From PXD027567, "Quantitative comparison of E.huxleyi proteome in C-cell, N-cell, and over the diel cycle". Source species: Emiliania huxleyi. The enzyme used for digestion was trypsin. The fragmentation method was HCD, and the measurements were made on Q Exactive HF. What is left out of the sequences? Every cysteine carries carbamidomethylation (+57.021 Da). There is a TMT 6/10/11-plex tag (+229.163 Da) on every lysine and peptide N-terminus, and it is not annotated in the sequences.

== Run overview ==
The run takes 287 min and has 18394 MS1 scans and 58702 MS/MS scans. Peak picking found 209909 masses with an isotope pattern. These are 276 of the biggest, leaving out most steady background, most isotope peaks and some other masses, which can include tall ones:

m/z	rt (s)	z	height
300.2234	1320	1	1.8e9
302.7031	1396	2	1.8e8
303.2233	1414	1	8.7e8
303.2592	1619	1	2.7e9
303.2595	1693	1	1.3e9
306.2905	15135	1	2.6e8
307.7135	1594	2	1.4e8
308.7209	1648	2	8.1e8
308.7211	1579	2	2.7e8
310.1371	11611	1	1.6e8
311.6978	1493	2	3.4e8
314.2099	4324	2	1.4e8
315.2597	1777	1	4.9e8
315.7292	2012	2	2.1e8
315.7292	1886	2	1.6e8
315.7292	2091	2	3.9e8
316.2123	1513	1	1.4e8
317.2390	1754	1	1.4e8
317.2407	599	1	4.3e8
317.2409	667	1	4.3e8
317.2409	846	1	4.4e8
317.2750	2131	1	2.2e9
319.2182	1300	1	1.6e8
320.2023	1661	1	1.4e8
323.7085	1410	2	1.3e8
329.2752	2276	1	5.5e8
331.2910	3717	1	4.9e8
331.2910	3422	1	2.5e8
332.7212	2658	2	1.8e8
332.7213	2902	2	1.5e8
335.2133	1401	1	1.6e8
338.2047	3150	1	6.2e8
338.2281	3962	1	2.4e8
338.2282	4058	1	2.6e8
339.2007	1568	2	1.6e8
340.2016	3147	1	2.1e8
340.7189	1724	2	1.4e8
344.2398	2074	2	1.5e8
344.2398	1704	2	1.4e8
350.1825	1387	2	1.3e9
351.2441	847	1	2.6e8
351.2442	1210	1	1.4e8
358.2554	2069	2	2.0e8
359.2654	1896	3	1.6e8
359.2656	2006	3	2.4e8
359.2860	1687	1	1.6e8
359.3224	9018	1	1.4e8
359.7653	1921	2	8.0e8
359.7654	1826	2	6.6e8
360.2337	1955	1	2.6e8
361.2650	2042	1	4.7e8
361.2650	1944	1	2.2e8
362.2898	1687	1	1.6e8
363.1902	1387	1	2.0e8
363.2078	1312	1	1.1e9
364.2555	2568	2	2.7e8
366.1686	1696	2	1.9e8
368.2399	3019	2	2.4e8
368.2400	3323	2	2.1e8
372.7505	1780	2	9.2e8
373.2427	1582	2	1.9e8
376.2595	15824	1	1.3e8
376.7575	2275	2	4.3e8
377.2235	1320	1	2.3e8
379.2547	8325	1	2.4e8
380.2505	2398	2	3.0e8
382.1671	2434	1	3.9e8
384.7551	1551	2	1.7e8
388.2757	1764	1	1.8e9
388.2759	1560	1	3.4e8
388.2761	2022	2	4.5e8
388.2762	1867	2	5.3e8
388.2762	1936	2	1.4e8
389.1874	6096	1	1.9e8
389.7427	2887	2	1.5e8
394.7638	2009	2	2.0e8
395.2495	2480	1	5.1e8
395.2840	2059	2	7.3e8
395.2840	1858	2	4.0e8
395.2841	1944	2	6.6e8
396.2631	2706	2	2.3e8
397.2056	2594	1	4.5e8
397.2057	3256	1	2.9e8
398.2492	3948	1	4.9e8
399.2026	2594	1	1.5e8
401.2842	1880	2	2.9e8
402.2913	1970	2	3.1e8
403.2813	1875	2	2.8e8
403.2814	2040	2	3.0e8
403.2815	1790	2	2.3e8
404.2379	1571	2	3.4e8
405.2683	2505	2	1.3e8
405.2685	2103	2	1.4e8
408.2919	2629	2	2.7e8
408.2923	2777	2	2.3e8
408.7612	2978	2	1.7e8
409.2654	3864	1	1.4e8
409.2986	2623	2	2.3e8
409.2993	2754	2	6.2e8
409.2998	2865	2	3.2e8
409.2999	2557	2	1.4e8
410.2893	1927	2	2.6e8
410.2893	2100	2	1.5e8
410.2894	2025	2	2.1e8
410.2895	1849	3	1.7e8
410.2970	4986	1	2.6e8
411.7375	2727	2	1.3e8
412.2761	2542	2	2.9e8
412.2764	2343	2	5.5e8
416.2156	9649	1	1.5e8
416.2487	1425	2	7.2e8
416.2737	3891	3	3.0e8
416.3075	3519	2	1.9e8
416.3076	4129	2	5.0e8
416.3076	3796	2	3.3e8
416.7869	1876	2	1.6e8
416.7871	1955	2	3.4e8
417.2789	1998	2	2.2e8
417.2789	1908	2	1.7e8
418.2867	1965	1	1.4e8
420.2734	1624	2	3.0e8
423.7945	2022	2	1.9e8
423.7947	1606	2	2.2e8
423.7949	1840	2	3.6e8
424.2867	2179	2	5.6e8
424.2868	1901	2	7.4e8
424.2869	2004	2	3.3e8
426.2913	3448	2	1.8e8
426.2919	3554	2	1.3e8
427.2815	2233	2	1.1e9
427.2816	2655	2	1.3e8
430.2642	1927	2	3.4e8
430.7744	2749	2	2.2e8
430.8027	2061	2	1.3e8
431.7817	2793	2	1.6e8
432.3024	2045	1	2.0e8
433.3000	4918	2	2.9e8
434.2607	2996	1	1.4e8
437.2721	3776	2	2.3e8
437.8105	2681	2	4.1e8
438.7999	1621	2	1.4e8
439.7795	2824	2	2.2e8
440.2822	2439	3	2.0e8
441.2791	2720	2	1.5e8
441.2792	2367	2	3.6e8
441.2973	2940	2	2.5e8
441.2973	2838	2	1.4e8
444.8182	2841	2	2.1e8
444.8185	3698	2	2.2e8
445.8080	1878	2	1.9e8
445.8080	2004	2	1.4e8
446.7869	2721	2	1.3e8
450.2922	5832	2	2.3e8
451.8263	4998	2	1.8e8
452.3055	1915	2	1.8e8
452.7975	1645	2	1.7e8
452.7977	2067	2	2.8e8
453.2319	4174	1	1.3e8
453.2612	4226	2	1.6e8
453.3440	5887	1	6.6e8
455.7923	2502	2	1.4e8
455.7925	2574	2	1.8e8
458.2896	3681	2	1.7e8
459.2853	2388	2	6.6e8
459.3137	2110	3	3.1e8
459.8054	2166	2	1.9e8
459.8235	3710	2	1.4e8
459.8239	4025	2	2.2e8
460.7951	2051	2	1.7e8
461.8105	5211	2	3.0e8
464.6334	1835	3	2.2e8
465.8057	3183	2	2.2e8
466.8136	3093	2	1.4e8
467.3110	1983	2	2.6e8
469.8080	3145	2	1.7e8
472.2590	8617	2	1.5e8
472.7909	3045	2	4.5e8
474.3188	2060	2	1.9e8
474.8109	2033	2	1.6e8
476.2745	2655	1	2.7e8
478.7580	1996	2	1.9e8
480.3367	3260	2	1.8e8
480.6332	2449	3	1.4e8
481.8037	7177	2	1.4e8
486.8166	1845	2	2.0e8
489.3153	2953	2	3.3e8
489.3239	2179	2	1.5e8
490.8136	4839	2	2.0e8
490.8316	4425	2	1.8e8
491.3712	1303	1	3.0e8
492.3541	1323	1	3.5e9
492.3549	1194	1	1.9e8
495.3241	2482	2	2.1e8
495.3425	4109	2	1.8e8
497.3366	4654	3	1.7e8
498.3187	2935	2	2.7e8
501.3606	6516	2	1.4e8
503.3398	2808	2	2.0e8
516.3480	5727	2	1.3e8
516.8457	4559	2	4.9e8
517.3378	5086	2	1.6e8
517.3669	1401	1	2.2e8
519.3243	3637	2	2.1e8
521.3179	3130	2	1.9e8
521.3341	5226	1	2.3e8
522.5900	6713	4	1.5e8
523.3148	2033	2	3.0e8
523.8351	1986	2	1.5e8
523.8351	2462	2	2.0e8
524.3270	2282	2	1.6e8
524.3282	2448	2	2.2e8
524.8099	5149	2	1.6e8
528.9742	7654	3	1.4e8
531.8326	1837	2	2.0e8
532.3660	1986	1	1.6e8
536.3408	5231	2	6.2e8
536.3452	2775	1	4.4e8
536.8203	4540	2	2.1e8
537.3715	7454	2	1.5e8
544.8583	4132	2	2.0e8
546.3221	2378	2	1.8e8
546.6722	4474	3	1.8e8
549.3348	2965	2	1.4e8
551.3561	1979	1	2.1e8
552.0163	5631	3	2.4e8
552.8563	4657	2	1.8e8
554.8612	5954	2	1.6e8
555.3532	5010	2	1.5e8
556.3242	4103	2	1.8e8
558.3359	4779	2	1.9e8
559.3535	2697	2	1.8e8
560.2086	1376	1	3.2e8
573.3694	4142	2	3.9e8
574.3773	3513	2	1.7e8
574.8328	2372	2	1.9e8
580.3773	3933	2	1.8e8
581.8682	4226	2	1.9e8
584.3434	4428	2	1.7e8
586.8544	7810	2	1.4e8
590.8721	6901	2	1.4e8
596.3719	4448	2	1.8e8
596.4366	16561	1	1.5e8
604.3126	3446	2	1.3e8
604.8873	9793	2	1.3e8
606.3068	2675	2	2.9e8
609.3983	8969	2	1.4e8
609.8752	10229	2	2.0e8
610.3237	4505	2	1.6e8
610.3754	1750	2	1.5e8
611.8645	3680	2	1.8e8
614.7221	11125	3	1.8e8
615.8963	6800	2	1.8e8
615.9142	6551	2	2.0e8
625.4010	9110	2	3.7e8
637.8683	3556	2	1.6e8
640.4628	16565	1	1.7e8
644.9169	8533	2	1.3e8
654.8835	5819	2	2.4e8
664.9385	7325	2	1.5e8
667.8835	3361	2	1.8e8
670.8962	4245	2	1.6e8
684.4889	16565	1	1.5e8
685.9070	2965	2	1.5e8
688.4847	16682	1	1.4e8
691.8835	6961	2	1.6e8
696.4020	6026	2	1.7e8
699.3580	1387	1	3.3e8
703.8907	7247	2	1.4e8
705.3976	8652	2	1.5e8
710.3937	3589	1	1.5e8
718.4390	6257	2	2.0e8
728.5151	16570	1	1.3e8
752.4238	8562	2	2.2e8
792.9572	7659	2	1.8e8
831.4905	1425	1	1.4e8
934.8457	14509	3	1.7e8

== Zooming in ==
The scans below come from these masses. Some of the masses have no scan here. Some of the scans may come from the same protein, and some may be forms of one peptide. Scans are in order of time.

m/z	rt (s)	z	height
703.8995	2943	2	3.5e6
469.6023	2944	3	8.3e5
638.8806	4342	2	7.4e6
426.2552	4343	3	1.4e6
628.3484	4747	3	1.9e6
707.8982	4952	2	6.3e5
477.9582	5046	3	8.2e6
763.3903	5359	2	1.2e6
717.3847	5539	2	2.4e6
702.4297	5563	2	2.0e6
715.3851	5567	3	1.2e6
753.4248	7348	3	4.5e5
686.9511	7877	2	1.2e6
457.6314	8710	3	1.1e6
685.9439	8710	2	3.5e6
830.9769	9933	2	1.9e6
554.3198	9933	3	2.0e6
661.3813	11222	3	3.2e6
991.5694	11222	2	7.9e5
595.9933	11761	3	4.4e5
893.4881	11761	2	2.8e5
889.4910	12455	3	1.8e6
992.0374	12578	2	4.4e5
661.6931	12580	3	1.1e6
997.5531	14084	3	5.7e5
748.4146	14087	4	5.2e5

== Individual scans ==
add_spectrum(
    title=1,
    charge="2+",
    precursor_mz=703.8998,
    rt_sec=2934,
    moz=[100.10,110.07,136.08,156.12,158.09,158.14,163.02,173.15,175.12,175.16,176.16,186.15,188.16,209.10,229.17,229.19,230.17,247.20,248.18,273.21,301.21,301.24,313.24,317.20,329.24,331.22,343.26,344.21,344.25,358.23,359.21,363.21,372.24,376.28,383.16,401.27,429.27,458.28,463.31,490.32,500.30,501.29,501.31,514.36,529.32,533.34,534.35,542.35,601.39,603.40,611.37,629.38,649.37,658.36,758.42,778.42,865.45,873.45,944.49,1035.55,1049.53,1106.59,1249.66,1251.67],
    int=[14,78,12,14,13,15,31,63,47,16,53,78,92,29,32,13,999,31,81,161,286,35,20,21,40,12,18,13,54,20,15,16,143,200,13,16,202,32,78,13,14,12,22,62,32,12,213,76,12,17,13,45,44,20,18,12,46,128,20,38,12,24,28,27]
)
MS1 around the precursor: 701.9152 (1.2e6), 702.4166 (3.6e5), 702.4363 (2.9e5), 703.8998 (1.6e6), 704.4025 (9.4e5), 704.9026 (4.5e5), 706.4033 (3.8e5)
Possible peptides:
* AAGLSEDASK (99%)
Protein: Ribosome recycling factor domain-containing protein (EHUX00137_LOCUS30397, A0A7S3T2C2)
Explained peaks: 230.17 (tag ion), 273.21 (a1), 301.21 (b1), 344.25 (a2), 372.24 (b2), 376.28 (y1), 401.27 (a3), 429.27 (b3), 463.31 (y2), 514.36 (a4), 534.35 (y3), 542.35 (b4), 601.39 (a5), 611.37 (b5-H2O), 629.38 (b5), 649.37 (y4), 758.42 (b6), 778.42 (y5), 865.45 (y6), 873.45 (b7), 944.49 (b8), 1035.55 (y8), 1106.59 (y9)

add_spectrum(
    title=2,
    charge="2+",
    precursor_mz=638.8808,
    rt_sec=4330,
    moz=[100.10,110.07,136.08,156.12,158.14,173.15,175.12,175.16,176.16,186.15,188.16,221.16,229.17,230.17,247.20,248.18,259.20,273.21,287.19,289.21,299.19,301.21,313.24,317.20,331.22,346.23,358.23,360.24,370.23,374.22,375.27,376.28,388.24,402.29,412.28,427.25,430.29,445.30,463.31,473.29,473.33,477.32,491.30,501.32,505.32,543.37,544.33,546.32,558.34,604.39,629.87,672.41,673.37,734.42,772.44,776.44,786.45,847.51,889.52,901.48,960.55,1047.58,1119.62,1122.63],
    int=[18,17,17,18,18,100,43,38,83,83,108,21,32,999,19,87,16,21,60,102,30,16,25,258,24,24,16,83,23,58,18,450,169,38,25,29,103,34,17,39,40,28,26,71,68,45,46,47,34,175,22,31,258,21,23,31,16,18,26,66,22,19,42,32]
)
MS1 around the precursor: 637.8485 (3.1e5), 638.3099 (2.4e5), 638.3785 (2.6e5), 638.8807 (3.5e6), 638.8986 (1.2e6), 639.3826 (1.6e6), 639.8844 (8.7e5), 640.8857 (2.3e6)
Possible peptides:
* SALGDVEK (99%)
Protein: Ribosome recycling factor domain-containing protein (EHUX00137_LOCUS30397, A0A7S3T2C2)
Explained peaks: 230.17 (tag ion), 289.21 (a1), 317.20 (b1), 360.24 (a2), 370.23 (b2-H2O), 376.28 (y1), 388.24 (b2), 473.33 (a3), 501.32 (b3), 505.32 (y2), 558.34 (b4), 604.39 (y3), 629.87 (p-H2O²⁺), 673.37 (b5), 772.44 (b6), 776.44 (y5), 889.52 (y6), 901.48 (b7), 960.55 (y7)

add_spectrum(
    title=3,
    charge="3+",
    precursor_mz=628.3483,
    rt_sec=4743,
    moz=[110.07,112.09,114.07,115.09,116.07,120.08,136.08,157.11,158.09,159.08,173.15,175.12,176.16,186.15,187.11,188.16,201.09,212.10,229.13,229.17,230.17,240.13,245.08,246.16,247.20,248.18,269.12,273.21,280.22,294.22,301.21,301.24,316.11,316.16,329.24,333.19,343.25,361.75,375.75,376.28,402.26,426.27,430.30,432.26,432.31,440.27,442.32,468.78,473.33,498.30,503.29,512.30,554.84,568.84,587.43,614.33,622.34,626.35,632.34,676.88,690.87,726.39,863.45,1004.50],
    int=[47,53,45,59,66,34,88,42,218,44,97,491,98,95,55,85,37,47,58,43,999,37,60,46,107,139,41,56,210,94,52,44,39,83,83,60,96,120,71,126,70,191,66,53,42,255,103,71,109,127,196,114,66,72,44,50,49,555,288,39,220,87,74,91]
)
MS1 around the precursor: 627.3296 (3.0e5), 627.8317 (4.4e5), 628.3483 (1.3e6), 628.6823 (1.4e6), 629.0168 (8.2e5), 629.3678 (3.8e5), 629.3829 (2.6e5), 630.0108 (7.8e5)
Possible peptides:
* KYEGSLDEAVSAR (99%)
Protein: Ribosome recycling factor domain-containing protein (EHUX00137_LOCUS30397, A0A7S3T2C2)
Explained peaks: 112.09 (imm(R-NH3)), 136.08 (imm(Y)), 157.11 (y1-H2O), 158.09 (y1-NH3), 159.08 (internal-SA), 175.12 (y1), 187.11 (internal-VS), 201.09 (internal-EA), 229.13 (y2-NH3), 230.17 (tag ion), 245.08 (internal-DE), 246.16 (y2), 294.22 (b1²⁺), 316.11 (internal-DEA), 316.16 (y3-NH3), 333.19 (y3), 375.75 (b2²⁺), 432.26 (y4), 440.27 (b3²⁺), 468.78 (b4²⁺), 503.29 (y5), 512.30 (b5²⁺), 568.84 (b6²⁺), 587.43 (b1), 614.33 (y6-H2O), 622.34 (p-H2O³⁺), 626.35 (b7²⁺), 632.34 (y6), 690.87 (b8²⁺), 726.39 (b9²⁺), 1004.50 (y10)

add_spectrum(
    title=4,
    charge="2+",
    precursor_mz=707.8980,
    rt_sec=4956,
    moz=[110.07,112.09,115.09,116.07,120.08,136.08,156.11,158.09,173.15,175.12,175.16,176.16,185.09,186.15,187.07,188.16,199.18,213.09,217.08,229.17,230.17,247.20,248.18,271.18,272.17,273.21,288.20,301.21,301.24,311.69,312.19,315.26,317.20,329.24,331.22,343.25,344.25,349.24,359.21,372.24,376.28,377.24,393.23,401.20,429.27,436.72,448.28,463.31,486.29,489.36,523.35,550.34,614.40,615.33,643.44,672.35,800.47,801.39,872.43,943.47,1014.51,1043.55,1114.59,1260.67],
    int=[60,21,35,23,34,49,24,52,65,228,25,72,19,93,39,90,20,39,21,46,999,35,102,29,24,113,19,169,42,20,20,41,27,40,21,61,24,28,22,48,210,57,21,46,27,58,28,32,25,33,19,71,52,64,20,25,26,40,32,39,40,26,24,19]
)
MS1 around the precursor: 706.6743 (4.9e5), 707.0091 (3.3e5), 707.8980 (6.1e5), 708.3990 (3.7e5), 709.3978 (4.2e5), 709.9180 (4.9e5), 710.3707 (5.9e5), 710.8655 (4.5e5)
Possible peptides:
* AAGGEGEAAALIR (99%)
Protein: Uncharacterized protein (EMIHUDRAFT_95584, R1CJG2)
Explained peaks: 112.09 (imm(R-NH3)), 158.09 (y1-NH3), 175.12 (y1), 230.17 (tag ion), 271.18 (y2-NH3), 273.21 (a1), 288.20 (y2), 301.21 (b1), 344.25 (a2), 372.24 (b2), 429.27 (b3), 486.29 (b4), 614.40 (y6), 615.33 (b5), 672.35 (b6), 800.47 (y8), 801.39 (b7), 872.43 (b8), 943.47 (b9), 1014.51 (b10), 1043.55 (y11), 1114.59 (y12)

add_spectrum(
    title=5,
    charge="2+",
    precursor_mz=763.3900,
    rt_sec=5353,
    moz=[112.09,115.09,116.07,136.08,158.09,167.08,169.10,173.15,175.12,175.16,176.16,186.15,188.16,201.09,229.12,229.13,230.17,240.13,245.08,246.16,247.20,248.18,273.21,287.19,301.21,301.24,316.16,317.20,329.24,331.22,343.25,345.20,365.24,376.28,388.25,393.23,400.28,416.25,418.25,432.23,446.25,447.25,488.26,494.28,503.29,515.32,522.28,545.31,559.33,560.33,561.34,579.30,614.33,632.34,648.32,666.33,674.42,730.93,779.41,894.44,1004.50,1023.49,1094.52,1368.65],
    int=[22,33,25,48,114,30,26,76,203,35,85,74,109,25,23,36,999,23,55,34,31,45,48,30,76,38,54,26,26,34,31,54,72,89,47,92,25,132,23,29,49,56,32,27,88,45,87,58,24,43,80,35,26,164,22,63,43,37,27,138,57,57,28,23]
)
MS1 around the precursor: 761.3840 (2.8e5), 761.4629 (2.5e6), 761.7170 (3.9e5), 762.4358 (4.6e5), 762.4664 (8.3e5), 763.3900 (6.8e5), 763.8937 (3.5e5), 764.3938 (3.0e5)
Against scan 3, the neutral mass is about 357.26 Da lighter. The peaks in common include that scan's y1, y2, y5, y6 and y10.
Possible peptides:
* YEGSLDEAVSAR (99%)
Protein: Ribosome recycling factor domain-containing protein (EHUX00137_LOCUS30397, A0A7S3T2C2)
Explained peaks: 112.09 (imm(R-NH3)), 136.08 (imm(Y)), 158.09 (y1-NH3), 175.12 (y1), 229.13 (y2-NH3), 230.17 (tag ion), 246.16 (y2), 316.16 (y3-NH3), 365.24 (a1), 393.23 (b1), 494.28 (a2), 503.29 (y5), 522.28 (b2), 579.30 (b3), 614.33 (y6-H2O), 632.34 (y6), 648.32 (b4-H2O), 666.33 (b4), 779.41 (b5), 894.44 (b6), 1004.50 (y10), 1023.49 (b7), 1094.52 (b8)

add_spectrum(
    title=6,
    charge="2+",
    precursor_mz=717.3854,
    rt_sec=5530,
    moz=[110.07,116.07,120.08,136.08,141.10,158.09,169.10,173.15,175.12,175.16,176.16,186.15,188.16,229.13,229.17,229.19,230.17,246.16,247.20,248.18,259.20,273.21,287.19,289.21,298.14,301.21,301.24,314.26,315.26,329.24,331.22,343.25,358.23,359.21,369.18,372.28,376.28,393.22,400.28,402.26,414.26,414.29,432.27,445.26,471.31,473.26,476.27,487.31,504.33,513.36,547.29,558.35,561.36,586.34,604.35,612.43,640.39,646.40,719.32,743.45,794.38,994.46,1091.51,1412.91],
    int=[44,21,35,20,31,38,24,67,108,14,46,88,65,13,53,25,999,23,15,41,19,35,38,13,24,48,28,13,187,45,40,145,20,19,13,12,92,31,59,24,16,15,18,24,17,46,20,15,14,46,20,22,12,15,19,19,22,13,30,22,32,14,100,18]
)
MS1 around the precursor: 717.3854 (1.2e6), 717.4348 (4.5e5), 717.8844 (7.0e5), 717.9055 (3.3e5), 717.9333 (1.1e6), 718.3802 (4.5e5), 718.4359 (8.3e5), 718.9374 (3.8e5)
Possible peptides:
* LPAEAGSGEFAR (99%)
Protein: Pyruvate phosphate dikinase AMP/ATP-binding domain-containing protein (EMIHUDRAFT_466716, R1DUY5)
Explained peaks: 120.08 (imm(F)), 158.09 (y1-NH3), 175.12 (y1), 229.13 (y2-NH3), 230.17 (tag ion), 246.16 (y2), 298.14 (internal-PAE), 315.26 (a1), 343.25 (b1), 369.18 (internal-PAEA), 393.22 (y3), 640.39 (b4), 794.38 (y8), 994.46 (y10), 1091.51 (y11)

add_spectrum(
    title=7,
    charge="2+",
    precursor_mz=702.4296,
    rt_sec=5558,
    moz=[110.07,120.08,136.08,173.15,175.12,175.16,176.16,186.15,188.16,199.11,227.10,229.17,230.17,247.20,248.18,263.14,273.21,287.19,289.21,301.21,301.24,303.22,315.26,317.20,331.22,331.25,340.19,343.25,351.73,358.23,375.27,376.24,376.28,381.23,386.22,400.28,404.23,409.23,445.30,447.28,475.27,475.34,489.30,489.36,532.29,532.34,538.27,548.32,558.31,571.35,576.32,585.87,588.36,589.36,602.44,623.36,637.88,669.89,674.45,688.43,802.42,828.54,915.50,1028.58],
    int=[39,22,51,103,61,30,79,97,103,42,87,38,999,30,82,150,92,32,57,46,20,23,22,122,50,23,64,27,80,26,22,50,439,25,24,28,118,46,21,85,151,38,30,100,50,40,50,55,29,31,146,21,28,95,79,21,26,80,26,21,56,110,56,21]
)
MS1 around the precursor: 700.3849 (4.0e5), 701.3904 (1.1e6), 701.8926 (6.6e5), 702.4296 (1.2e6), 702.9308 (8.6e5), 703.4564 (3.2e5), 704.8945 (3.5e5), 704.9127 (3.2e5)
Possible peptides:
* SSATPELIK (99%)
Protein: Pre-mRNA processing factor 4 (PRP4)-like domain-containing protein (EHUX00137_LOCUS14332, A0A7S3W9D9)
Explained peaks: 230.17 (tag ion), 289.21 (a1), 317.20 (b1), 340.19 (internal-PEL), 376.24 (a2), 376.28 (y1), 386.22 (b2-H2O), 404.23 (b2), 447.28 (a3), 475.27 (b3), 489.36 (y2), 548.32 (a4), 558.31 (b4-H2O), 576.32 (b4), 602.44 (y3), 802.42 (b6), 828.54 (y5), 915.50 (b7), 1028.58 (b8)

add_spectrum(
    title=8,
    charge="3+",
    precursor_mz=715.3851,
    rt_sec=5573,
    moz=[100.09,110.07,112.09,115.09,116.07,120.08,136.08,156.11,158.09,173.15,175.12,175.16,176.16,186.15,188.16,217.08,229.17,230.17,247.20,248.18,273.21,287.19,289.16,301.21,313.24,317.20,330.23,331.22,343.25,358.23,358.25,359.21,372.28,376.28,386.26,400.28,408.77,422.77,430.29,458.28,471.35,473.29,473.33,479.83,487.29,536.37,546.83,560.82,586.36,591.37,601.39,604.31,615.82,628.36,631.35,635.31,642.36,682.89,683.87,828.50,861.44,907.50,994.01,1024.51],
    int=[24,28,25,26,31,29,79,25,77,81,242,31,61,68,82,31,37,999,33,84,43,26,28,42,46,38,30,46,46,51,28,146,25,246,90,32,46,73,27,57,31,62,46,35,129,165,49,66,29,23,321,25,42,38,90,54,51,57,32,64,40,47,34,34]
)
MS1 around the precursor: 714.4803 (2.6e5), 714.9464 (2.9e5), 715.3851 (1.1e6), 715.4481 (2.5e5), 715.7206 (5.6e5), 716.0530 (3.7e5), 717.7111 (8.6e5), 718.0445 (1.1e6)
Possible peptides:
* QKEEFYTEGSQALR (99%)
Protein: Pre-mRNA processing factor 4 (PRP4)-like domain-containing protein (EHUX00137_LOCUS14332, A0A7S3W9D9)
Explained peaks: 112.09 (imm(R-NH3)), 120.08 (imm(F)), 136.08 (imm(Y)), 158.09 (y1-NH3), 175.12 (y1), 230.17 (tag ion), 330.23 (a1), 358.23 (b1), 358.25 (b2²⁺), 422.77 (b3²⁺), 560.82 (b5²⁺), 631.35 (y6), 642.36 (b6²⁺), 683.87 (b7-H2O²⁺), 861.44 (y8), 1024.51 (y9)

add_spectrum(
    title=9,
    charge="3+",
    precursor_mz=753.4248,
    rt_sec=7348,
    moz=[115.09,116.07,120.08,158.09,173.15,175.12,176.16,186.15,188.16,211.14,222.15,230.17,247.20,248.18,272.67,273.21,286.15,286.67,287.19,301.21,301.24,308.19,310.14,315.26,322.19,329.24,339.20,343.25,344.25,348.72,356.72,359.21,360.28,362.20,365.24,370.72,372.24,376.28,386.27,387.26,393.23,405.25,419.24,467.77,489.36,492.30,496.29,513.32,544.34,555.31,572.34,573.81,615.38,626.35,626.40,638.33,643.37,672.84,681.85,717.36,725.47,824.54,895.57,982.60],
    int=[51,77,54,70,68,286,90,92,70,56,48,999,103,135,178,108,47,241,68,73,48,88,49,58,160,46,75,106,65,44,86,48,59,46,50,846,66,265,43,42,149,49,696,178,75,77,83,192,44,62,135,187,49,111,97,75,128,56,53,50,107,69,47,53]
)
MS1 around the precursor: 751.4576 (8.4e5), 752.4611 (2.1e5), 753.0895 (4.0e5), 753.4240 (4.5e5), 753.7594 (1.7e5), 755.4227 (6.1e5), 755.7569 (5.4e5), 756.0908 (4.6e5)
Possible peptides:
* RGEAPPPPDESAVVLPLQR via the M+1 peak (99%)
Protein: Pyruvate phosphate dikinase AMP/ATP-binding domain-containing protein (EMIHUDRAFT_466716, R1DUY5)
Explained peaks: 158.09 (y1-NH3), 175.12 (y1), 211.14 (internal-LP), 222.15 (b2²⁺), 230.17 (tag ion), 286.15 (y2-NH3), 286.67 (b3²⁺), 310.14 (internal-PPD), 322.19 (b4²⁺), 339.20 (internal-PLQ), 362.20 (b5-NH3²⁺), 370.72 (b5²⁺), 386.27 (b1), 419.24 (b6²⁺), 467.77 (b7²⁺), 496.29 (y4-NH3), 513.32 (y4), 544.34 (a3), 555.31 (b3-NH3), 572.34 (b3), 573.81 (b9²⁺), 615.38 (a4), 626.35 (b4-NH3), 626.40 (y5), 638.33 (b10²⁺), 643.37 (b4), 672.84 (b11-H2O²⁺), 681.85 (b11²⁺), 717.36 (b12²⁺), 725.47 (y6), 824.54 (y7), 895.57 (y8), 982.60 (y9)

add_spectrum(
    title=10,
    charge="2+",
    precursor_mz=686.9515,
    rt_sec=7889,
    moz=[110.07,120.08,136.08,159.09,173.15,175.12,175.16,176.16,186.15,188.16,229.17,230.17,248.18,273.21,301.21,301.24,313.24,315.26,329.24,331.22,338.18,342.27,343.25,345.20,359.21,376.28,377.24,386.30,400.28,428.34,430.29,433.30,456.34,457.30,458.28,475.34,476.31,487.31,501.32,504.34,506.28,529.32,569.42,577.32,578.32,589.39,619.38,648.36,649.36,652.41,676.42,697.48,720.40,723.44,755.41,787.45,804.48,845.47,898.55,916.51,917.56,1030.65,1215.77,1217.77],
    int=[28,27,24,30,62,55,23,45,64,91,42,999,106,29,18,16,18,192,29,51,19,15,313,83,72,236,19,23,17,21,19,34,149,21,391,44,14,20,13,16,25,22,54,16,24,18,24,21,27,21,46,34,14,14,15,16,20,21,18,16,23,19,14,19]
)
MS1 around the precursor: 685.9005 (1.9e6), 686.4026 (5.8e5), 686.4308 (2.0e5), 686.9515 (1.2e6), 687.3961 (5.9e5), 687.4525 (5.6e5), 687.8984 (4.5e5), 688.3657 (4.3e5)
Possible peptides:
* LLLQSNVK (99%)
Protein: H(+)-exporting diphosphatase (EMIHUDRAFT_456836, R1D172)
Explained peaks: 230.17 (tag ion), 315.26 (a1), 343.25 (b1), 376.28 (y1), 428.34 (a2), 456.34 (b2), 475.34 (y2), 569.42 (b3), 589.39 (y3), 676.42 (y4), 697.48 (b4), 787.45 (y5-NH3), 804.48 (y5), 898.55 (b6), 917.56 (y6), 1030.65 (y7)

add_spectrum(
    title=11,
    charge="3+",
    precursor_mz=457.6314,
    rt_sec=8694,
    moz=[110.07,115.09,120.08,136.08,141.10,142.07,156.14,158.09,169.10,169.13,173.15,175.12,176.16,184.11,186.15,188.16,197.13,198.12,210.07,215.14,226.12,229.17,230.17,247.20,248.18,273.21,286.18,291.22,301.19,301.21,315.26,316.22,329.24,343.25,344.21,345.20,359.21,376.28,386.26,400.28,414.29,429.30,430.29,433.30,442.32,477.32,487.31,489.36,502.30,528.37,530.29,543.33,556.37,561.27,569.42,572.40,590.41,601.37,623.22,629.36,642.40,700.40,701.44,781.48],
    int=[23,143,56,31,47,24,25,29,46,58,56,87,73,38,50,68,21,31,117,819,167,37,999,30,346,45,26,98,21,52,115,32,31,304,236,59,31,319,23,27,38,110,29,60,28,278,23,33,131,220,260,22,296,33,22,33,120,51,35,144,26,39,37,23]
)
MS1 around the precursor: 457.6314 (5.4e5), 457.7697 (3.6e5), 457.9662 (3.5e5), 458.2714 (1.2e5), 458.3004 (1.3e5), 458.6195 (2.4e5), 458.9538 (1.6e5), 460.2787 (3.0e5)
Possible peptides:
* LNVPQLTK (95%)
Protein: Ribosome recycling factor domain-containing protein (EHUX00137_LOCUS30397, A0A7S3T2C2)
Explained peaks: 230.17 (tag ion), 315.26 (a1), 343.25 (b1), 376.28 (y1), 429.30 (a2), 477.32 (y2), 528.37 (a3), 556.37 (b3), 572.40 (y3-H2O), 590.41 (y3), 701.44 (y4-NH3), 781.48 (b5)

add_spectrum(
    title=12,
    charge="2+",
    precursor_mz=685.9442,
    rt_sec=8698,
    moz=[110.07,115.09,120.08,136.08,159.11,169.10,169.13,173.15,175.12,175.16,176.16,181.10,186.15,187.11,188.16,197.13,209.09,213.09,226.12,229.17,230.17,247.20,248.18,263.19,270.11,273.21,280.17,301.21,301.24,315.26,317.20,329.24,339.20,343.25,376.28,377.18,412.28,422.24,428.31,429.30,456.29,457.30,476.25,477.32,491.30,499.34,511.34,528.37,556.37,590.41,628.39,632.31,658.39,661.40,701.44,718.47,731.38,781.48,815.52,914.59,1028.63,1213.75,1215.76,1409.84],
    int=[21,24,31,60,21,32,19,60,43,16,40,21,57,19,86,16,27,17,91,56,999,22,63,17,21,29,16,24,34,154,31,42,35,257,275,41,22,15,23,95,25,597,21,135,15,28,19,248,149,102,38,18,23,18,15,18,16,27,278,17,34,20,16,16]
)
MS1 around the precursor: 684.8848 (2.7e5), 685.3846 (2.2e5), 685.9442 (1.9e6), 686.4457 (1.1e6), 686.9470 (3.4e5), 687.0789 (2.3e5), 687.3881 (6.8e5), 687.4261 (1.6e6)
The same neutral mass as scan 11, in a different charge state and at about the same time. The peaks in common include that scan's b1, b3, b5, y1, y2 and y3.
Possible peptides:
* LNVPQLTK (99%)
Protein: Ribosome recycling factor domain-containing protein (EHUX00137_LOCUS30397, A0A7S3T2C2)
Explained peaks: 169.13 (internal-VP-CO), 197.13 (internal-VP), 226.12 (internal-PQ), 230.17 (tag ion), 315.26 (a1), 339.20 (internal-PQL), 343.25 (b1), 376.28 (y1), 429.30 (a2), 457.30 (b2), 477.32 (y2), 528.37 (a3), 556.37 (b3), 590.41 (y3), 701.44 (y4-NH3), 718.47 (y4), 781.48 (b5), 815.52 (y5), 914.59 (y6), 1028.63 (y7)

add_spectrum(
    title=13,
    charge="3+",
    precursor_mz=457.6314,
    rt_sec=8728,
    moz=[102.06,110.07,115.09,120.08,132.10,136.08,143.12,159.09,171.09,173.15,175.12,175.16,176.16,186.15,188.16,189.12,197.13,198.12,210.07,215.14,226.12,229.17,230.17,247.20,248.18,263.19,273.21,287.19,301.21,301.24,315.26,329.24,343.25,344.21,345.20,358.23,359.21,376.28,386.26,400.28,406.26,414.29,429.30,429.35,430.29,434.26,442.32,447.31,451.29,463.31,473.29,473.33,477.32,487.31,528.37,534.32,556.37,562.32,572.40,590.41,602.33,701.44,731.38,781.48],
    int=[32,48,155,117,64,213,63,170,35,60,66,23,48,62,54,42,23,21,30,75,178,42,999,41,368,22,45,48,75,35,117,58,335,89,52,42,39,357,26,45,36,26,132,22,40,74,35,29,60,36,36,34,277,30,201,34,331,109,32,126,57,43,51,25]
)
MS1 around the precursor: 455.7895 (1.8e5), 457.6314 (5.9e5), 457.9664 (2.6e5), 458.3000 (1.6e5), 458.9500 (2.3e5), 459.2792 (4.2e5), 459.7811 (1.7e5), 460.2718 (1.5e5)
The same precursor as scan 11. The peaks in common include that scan's b1, b3, b5, y1, y2 and y3.
Possible peptides:
* LNVPQLTK (95%)
Protein: Ribosome recycling factor domain-containing protein (EHUX00137_LOCUS30397, A0A7S3T2C2)
Explained peaks: 230.17 (tag ion), 287.19 (y3-NH3²⁺), 315.26 (a1), 343.25 (b1), 376.28 (y1), 429.30 (a2), 477.32 (y2), 528.37 (a3), 556.37 (b3), 572.40 (y3-H2O), 590.41 (y3), 701.44 (y4-NH3), 781.48 (b5)

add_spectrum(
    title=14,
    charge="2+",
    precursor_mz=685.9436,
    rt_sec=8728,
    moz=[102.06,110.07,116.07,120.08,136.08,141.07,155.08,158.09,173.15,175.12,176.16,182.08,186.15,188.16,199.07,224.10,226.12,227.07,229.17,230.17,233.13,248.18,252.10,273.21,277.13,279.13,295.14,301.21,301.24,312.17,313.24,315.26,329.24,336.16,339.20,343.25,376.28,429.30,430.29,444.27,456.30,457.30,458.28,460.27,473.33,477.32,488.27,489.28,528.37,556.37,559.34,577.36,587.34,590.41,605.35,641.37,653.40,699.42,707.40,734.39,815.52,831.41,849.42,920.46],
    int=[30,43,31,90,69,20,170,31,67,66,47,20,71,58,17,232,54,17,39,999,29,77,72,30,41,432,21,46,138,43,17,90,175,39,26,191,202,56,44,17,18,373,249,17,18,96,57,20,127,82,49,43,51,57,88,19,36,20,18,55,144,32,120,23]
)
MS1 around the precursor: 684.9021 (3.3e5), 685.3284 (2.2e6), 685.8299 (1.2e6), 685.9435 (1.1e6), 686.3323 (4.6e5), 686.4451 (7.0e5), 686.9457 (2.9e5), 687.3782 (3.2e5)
Same neutral mass as scan 11, in a different charge state. The peaks in common include that scan's b1, b3, y1, y2 and y3.
Possible peptides:
* LNVPQLTK (99%)
Protein: Ribosome recycling factor domain-containing protein (EHUX00137_LOCUS30397, A0A7S3T2C2)
Explained peaks: 230.17 (tag ion), 315.26 (a1), 339.20 (internal-PQL), 343.25 (b1), 376.28 (y1), 429.30 (a2), 457.30 (b2), 477.32 (y2), 528.37 (a3), 556.37 (b3), 590.41 (y3), 815.52 (y5)

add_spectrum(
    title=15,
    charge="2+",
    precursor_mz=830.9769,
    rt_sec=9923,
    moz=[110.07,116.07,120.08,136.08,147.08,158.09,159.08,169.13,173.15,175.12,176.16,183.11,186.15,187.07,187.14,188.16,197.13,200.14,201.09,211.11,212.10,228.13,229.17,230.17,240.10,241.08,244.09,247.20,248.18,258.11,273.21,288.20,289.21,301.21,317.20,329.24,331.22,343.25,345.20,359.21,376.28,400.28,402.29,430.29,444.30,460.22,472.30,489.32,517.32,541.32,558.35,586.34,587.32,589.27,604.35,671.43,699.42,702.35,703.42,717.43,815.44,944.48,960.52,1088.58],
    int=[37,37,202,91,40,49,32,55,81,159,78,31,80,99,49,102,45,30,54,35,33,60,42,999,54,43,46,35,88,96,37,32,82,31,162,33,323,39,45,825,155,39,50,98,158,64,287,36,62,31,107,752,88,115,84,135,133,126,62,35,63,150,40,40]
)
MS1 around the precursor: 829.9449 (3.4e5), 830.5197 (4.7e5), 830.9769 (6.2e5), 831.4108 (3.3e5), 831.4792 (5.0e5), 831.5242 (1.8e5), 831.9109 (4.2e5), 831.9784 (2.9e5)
Possible peptides:
* SLSSVQEQLATLR (99%)
Protein: Ribosome recycling factor domain-containing protein (EHUX00137_LOCUS30397, A0A7S3T2C2)
Explained peaks: 158.09 (y1-NH3), 175.12 (y1), 230.17 (tag ion), 288.20 (y2), 289.21 (a1), 317.20 (b1), 402.29 (a2), 430.29 (b2), 489.32 (a3), 517.32 (b3), 586.34 (b4-H2O), 604.35 (b4), 703.42 (b5), 960.52 (b7), 1088.58 (b8)

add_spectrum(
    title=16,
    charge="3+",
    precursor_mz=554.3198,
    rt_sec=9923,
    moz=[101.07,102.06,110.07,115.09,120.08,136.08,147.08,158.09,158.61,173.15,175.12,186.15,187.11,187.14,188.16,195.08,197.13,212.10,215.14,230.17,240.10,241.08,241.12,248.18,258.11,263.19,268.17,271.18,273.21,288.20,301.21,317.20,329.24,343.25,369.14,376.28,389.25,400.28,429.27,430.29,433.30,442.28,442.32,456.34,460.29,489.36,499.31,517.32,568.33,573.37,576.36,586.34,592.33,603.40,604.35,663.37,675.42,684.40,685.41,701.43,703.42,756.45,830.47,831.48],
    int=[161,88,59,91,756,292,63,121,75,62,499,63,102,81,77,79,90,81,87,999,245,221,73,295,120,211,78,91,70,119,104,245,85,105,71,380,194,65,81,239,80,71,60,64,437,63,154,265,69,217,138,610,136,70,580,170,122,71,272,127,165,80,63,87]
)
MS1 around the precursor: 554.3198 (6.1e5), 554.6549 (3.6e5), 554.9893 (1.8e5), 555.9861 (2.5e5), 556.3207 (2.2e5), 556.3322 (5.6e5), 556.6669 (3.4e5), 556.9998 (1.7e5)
Same neutral mass as scan 15, at another charge and at about the same time. The peaks in common include that scan's b1, b2, b3, b4, b5, y1 and y2.
Possible peptides:
* SLSSVQEQLATLR (99%)
Protein: Ribosome recycling factor domain-containing protein (EHUX00137_LOCUS30397, A0A7S3T2C2)
Explained peaks: 101.07 (imm(Q)), 102.06 (imm(E)), 158.09 (y1-NH3), 175.12 (y1), 187.11 (internal-SV), 187.14 (internal-TL-CO), 197.13 (internal-TL-H2O), 215.14 (internal-TL), 230.17 (tag ion), 240.10 (internal-QE-H2O), 258.11 (internal-QE), 271.18 (y2-NH3), 288.20 (y2), 317.20 (b1), 389.25 (y3), 430.29 (b2), 442.28 (y4-H2O), 460.29 (y4), 499.31 (b3-H2O), 517.32 (b3), 573.37 (y5), 576.36 (a4), 586.34 (b4-H2O), 604.35 (b4), 675.42 (a5), 684.40 (y6-NH3), 685.41 (b5-H2O), 701.43 (y6), 703.42 (b5), 830.47 (y7), 831.48 (b6)

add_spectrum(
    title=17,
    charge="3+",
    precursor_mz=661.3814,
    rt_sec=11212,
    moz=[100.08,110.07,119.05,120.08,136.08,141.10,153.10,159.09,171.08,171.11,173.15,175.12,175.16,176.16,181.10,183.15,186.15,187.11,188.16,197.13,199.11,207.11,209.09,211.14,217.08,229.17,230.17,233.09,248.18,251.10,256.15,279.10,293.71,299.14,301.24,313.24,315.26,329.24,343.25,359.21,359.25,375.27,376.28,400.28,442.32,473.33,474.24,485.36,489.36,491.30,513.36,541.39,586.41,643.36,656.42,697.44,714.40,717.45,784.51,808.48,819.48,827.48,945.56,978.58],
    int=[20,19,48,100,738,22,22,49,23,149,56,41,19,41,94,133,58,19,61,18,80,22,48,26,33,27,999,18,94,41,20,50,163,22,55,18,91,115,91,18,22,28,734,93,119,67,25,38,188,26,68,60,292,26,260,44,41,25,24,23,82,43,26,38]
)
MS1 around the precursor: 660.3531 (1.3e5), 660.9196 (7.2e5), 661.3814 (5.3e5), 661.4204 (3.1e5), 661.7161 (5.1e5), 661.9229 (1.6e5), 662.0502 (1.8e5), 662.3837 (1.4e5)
Possible peptides:
* VLVDYYDTPTPLK (99%)
Protein: Ribosome recycling factor domain-containing protein (EHUX00137_LOCUS30397, A0A7S3T2C2)
Explained peaks: 136.08 (imm(Y)), 171.11 (internal-TP-CO), 181.10 (internal-TP-H2O), 183.15 (internal-PL-CO), 199.11 (internal-TP), 211.14 (internal-PL), 217.08 (internal-DT), 230.17 (tag ion), 251.10 (internal-DY-CO), 279.10 (internal-DY), 293.71 (y3²⁺), 301.24 (a1), 329.24 (b1), 359.25 (y1-NH3), 376.28 (y1), 442.32 (b2), 489.36 (y2), 541.39 (b3), 586.41 (y3), 656.42 (b4), 784.51 (y5), 819.48 (b5)

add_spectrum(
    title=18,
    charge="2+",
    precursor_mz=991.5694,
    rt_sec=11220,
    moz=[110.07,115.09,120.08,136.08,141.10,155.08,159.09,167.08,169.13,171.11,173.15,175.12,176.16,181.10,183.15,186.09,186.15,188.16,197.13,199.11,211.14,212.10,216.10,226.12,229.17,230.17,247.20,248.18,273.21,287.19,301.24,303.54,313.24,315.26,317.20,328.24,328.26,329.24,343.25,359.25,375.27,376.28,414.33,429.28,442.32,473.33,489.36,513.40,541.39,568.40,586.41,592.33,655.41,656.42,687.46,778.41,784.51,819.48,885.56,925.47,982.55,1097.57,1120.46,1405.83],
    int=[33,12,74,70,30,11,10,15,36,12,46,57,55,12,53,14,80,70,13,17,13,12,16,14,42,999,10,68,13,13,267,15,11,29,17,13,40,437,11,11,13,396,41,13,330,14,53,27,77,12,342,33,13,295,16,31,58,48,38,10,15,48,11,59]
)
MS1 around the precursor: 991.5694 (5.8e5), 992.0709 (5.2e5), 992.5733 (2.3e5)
Same neutral mass as scan 17, at another charge and at about the same time. Recurring here: that scan's b2, b3, b4, b5, y1, y2, y3 and y5.
Possible peptides:
* VLVDYYDTPTPLK (99%)
Protein: Ribosome recycling factor domain-containing protein (EHUX00137_LOCUS30397, A0A7S3T2C2)
Explained peaks: 136.08 (imm(Y)), 171.11 (internal-TP-CO), 181.10 (internal-TP-H2O), 183.15 (internal-PL-CO), 199.11 (internal-TP), 211.14 (internal-PL), 230.17 (tag ion), 301.24 (a1), 329.24 (b1), 359.25 (y1-NH3), 376.28 (y1), 414.33 (a2), 442.32 (b2), 489.36 (y2), 513.40 (a3), 541.39 (b3), 568.40 (y3-H2O), 586.41 (y3), 656.42 (b4), 687.46 (y4), 784.51 (y5), 819.48 (b5), 885.56 (y6), 982.55 (b6), 1097.57 (b7)

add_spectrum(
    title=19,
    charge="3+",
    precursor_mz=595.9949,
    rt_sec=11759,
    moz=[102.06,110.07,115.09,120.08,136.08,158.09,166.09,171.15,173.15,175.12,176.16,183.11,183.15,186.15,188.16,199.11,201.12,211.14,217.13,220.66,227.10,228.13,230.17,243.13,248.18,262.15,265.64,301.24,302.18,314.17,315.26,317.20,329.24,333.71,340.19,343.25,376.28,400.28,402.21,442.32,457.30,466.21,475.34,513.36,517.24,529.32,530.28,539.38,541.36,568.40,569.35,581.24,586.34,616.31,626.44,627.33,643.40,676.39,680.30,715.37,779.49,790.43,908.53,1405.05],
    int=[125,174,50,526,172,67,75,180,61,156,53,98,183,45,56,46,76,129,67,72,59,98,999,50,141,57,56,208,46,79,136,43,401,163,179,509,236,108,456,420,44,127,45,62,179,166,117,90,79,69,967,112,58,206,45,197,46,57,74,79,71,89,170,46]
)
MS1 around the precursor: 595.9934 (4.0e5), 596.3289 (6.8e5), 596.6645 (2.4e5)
Possible peptides:
* LPEPLEVVVDGM[Oxidation]SR (99%)
Protein: Pyruvate phosphate dikinase AMP/ATP-binding domain-containing protein (EMIHUDRAFT_466716, R1DUY5)
Explained peaks: 102.06 (imm(E)), 158.09 (y1-NH3), 175.12 (y1), 230.17 (tag ion), 262.15 (y2), 315.26 (a1), 340.19 (internal-EPL), 343.25 (b1), 402.21 (y4-CH4SO), 466.21 (y4), 517.24 (y5-CH4SO), 541.36 (a3), 569.35 (b3), 581.24 (y5), 616.31 (y6-CH4SO), 680.30 (y6), 715.37 (y7-CH4SO), 779.49 (b5), 908.53 (b6)

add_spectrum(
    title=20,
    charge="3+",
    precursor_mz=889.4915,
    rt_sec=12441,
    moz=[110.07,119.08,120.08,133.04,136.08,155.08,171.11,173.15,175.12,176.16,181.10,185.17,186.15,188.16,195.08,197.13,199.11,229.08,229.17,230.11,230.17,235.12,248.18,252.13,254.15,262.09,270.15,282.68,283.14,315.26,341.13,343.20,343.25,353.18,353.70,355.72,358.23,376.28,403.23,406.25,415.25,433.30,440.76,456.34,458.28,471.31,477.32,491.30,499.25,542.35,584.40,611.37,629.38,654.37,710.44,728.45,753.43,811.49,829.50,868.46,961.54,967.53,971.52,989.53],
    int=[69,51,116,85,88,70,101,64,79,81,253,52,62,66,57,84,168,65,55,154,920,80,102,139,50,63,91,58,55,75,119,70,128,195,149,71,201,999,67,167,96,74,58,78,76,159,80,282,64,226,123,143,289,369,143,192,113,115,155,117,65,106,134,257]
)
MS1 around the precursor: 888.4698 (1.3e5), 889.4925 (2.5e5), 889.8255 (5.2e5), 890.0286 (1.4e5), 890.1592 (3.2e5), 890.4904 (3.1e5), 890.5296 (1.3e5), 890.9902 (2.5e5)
Possible peptides:
* QLASVTCPTATQLVVDVYDK (99%)
Protein: Ribosome recycling factor domain-containing protein (EHUX00137_LOCUS30397, A0A7S3T2C2)
Explained peaks: 133.04 (imm(C(cam))), 136.08 (imm(Y)), 171.11 (internal-PT-CO), 181.10 (internal-PT-H2O), 199.11 (internal-PT), 230.11 (internal-TQ), 230.17 (tag ion), 252.13 (internal-PTA-H2O), 262.09 (internal-TC), 270.15 (internal-PTA), 343.20 (internal-TQL), 358.23 (b1), 376.28 (y1), 471.31 (b2), 491.30 (y2), 499.25 (internal-PTATQ), 542.35 (b3), 611.37 (b4-H2O), 629.38 (b4), 654.37 (y3), 710.44 (b5-H2O), 728.45 (b5), 753.43 (y4), 811.49 (b6-H2O), 829.50 (b6), 868.46 (y5), 961.54 (a7), 967.53 (y6), 971.52 (b7-H2O), 989.53 (b7)

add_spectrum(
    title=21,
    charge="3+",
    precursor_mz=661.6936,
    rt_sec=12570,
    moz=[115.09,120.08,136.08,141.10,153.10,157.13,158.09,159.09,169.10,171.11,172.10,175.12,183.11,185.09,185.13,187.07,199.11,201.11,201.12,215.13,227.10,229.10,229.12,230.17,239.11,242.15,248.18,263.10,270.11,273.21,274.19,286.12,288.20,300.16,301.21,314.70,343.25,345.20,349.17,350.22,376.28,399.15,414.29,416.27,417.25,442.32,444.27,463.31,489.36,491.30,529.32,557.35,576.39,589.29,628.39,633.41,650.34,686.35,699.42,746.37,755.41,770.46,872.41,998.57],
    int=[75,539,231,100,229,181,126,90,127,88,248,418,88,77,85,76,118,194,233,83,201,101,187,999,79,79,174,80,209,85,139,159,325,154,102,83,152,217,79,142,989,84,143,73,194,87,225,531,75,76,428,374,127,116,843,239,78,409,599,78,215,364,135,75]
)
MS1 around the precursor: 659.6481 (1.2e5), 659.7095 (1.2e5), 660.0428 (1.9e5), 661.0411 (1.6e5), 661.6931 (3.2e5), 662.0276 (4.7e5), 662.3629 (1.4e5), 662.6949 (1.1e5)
Possible peptides:
* DVLAAAIDLGEPGDELR (99%)
Protein: Pre-mRNA processing factor 4 (PRP4)-like domain-containing protein (EHUX00137_LOCUS14332, A0A7S3W9D9)
Explained peaks: 158.09 (y1-NH3), 175.12 (y1), 230.17 (tag ion), 270.11 (internal-PGD), 288.20 (y2), 300.16 (internal-AID), 345.20 (b1), 399.15 (internal-EPGD), 416.27 (a2), 417.25 (y3), 444.27 (b2), 557.35 (b3), 589.29 (y5), 628.39 (b4), 686.35 (y6), 699.42 (b5), 770.46 (b6), 872.41 (y8), 998.57 (b8)

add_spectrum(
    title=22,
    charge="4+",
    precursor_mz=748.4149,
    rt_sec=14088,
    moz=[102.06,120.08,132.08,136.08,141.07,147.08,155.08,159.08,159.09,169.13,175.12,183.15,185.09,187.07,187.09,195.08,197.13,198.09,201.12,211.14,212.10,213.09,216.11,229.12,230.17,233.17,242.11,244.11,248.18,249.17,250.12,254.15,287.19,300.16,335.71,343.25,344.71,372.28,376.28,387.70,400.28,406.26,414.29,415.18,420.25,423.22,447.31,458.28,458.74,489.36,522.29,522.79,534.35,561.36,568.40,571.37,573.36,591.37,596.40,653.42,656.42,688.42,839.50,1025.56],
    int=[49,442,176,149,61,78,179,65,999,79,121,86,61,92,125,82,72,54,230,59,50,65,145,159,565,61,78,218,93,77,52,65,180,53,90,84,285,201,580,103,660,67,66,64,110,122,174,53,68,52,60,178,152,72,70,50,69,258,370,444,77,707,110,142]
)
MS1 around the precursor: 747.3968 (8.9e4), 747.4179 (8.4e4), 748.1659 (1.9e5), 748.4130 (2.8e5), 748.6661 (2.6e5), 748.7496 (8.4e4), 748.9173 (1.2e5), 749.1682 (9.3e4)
Possible peptides:
* GIPVGWADIDASTFIVETTVPGSAK via the M+1 peak (90%)
Protein: Pyruvate phosphate dikinase AMP/ATP-binding domain-containing protein (EMIHUDRAFT_466716, R1DUY5)
Explained peaks: 102.06 (imm(E)), 120.08 (imm(F)), 141.07 (internal-AS-H2O), 155.08 (internal-PG), 159.08 (internal-AS), 159.09 (imm(W)), 169.13 (internal-PV-CO), 183.15 (internal-IP-CO), 187.07 (internal-AD), 197.13 (internal-PV), 201.12 (internal-TV), 211.14 (internal-IP), 216.11 (internal-GW-CO), 229.12 (internal-DI), 230.17 (tag ion), 242.11 (internal-PGS), 244.11 (internal-GW), 254.15 (internal-PVG), 287.19 (b1), 300.16 (internal-ADI), 335.71 (y5-H2O²⁺), 344.71 (y5²⁺), 372.28 (a2), 376.28 (y1), 400.28 (b2), 415.18 (internal-ADID), 447.31 (y2), 534.35 (y3), 568.40 (a4), 573.36 (y4-H2O), 591.37 (y4), 596.40 (b4), 653.42 (b5), 688.42 (y5), 839.50 (b6), 1025.56 (b8)

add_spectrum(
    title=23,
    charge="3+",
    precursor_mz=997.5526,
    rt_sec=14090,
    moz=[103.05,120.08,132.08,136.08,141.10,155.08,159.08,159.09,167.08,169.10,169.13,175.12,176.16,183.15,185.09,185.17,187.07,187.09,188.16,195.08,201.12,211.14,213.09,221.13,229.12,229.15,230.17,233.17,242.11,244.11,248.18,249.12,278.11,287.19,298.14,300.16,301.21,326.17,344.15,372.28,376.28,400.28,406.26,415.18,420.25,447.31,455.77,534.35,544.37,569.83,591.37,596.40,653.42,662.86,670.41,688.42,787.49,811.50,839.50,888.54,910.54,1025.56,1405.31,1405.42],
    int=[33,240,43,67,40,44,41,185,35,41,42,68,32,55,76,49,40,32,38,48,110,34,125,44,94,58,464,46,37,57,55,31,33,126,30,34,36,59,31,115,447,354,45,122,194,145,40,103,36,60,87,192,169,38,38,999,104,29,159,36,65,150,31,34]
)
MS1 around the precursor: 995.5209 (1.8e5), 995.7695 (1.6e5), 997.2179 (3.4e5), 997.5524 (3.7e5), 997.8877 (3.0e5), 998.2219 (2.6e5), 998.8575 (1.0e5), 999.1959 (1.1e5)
Possible peptides:
* GIPVGWADIDASTFIVETTVPGSAK via the M+1 peak (99%)
Protein: Pyruvate phosphate dikinase AMP/ATP-binding domain-containing protein (EMIHUDRAFT_466716, R1DUY5)
Explained peaks: 120.08 (imm(F)), 155.08 (internal-PG), 159.08 (internal-AS), 159.09 (imm(W)), 183.15 (internal-IP-CO), 187.07 (internal-AD), 201.12 (internal-TV), 211.14 (internal-IP), 221.13 (internal-TF-CO), 229.12 (internal-DI), 230.17 (tag ion), 242.11 (internal-PGS), 244.11 (internal-GW), 249.12 (internal-TF), 287.19 (b1), 300.16 (internal-ADI), 344.15 (internal-DID), 372.28 (a2), 376.28 (y1), 400.28 (b2), 415.18 (internal-ADID), 447.31 (y2), 534.35 (y3), 591.37 (y4), 596.40 (b4), 653.42 (b5), 670.41 (y5-H2O), 688.42 (y5), 787.49 (y6), 811.50 (a6), 839.50 (b6), 888.54 (y7), 910.54 (b7), 1025.56 (b8)

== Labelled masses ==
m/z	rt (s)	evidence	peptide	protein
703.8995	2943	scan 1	AAGLSEDASK	Ribosome recycling factor domain-containing protein (A0A7S3T2C2)
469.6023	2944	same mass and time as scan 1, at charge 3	AAGLSEDASK	Ribosome recycling factor domain-containing protein (A0A7S3T2C2)
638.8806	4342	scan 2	SALGDVEK	Ribosome recycling factor domain-containing protein (A0A7S3T2C2)
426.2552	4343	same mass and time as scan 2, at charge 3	SALGDVEK	Ribosome recycling factor domain-containing protein (A0A7S3T2C2)
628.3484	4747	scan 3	KYEGSLDEAVSAR	Ribosome recycling factor domain-containing protein (A0A7S3T2C2)
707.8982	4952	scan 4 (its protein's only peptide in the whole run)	AAGGEGEAAALIR	Uncharacterized protein (R1CJG2) (rests on one peptide)
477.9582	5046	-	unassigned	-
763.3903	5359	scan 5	YEGSLDEAVSAR	Ribosome recycling factor domain-containing protein (A0A7S3T2C2)
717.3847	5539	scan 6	LPAEAGSGEFAR	Pyruvate phosphate dikinase AMP/ATP-binding domain-containing protein (R1DUY5)
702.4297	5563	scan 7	SSATPELIK	Pre-mRNA processing factor 4 (PRP4)-like domain-containing protein (A0A7S3W9D9)
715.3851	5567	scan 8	QKEEFYTEGSQALR	Pre-mRNA processing factor 4 (PRP4)-like domain-containing protein (A0A7S3W9D9)
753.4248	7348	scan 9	RGEAPPPPDESAVVLPLQR via the M+1 peak	Pyruvate phosphate dikinase AMP/ATP-binding domain-containing protein (R1DUY5)
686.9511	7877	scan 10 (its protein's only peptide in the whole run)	LLLQSNVK	H(+)-exporting diphosphatase (R1D172) (rests on one peptide)
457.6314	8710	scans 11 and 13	LNVPQLTK	Ribosome recycling factor domain-containing protein (A0A7S3T2C2)
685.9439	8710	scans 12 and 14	LNVPQLTK	Ribosome recycling factor domain-containing protein (A0A7S3T2C2)
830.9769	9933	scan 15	SLSSVQEQLATLR	Ribosome recycling factor domain-containing protein (A0A7S3T2C2)
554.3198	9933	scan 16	SLSSVQEQLATLR	Ribosome recycling factor domain-containing protein (A0A7S3T2C2)
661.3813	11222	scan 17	VLVDYYDTPTPLK	Ribosome recycling factor domain-containing protein (A0A7S3T2C2)
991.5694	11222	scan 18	VLVDYYDTPTPLK	Ribosome recycling factor domain-containing protein (A0A7S3T2C2)
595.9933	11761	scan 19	LPEPLEVVVDGM[Oxidation]SR	Pyruvate phosphate dikinase AMP/ATP-binding domain-containing protein (R1DUY5)
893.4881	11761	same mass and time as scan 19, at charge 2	LPEPLEVVVDGM[Oxidation]SR	Pyruvate phosphate dikinase AMP/ATP-binding domain-containing protein (R1DUY5)
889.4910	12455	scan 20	QLASVTCPTATQLVVDVYDK	Ribosome recycling factor domain-containing protein (A0A7S3T2C2)
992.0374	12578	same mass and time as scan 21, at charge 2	DVLAAAIDLGEPGDELR	Pre-mRNA processing factor 4 (PRP4)-like domain-containing protein (A0A7S3W9D9)
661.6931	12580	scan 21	DVLAAAIDLGEPGDELR	Pre-mRNA processing factor 4 (PRP4)-like domain-containing protein (A0A7S3W9D9)
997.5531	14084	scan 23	GIPVGWADIDASTFIVETTVPGSAK via the M+1 peak	Pyruvate phosphate dikinase AMP/ATP-binding domain-containing protein (R1DUY5)
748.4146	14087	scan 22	GIPVGWADIDASTFIVETTVPGSAK via the M+1 peak	Pyruvate phosphate dikinase AMP/ATP-binding domain-containing protein (R1DUY5)

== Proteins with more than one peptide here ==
- Scans 1, 2, 3, 5, 11, 12, 13, 14, 15, 16, 17, 18 and 20: 8 peptides of Ribosome recycling factor domain-containing protein (EHUX00137_LOCUS30397, A0A7S3T2C2). These scans cover residues 101-113, 125-165, 185-192, 230-239 and 251-263 of its 270 residues.
- Scans 6, 9, 19, 22 and 23: 4 peptides of Pyruvate phosphate dikinase AMP/ATP-binding domain-containing protein (EMIHUDRAFT_466716, R1DUY5). These scans cover residues 711-729, 874-898, 937-948 and 952-965 of its 997 residues.
- Scans 7, 8 and 21: 3 peptides of Pre-mRNA processing factor 4 (PRP4)-like domain-containing protein (EHUX00137_LOCUS14332, A0A7S3W9D9). These scans cover residues 129-145, 175-188 and 495-503 of its 539 residues.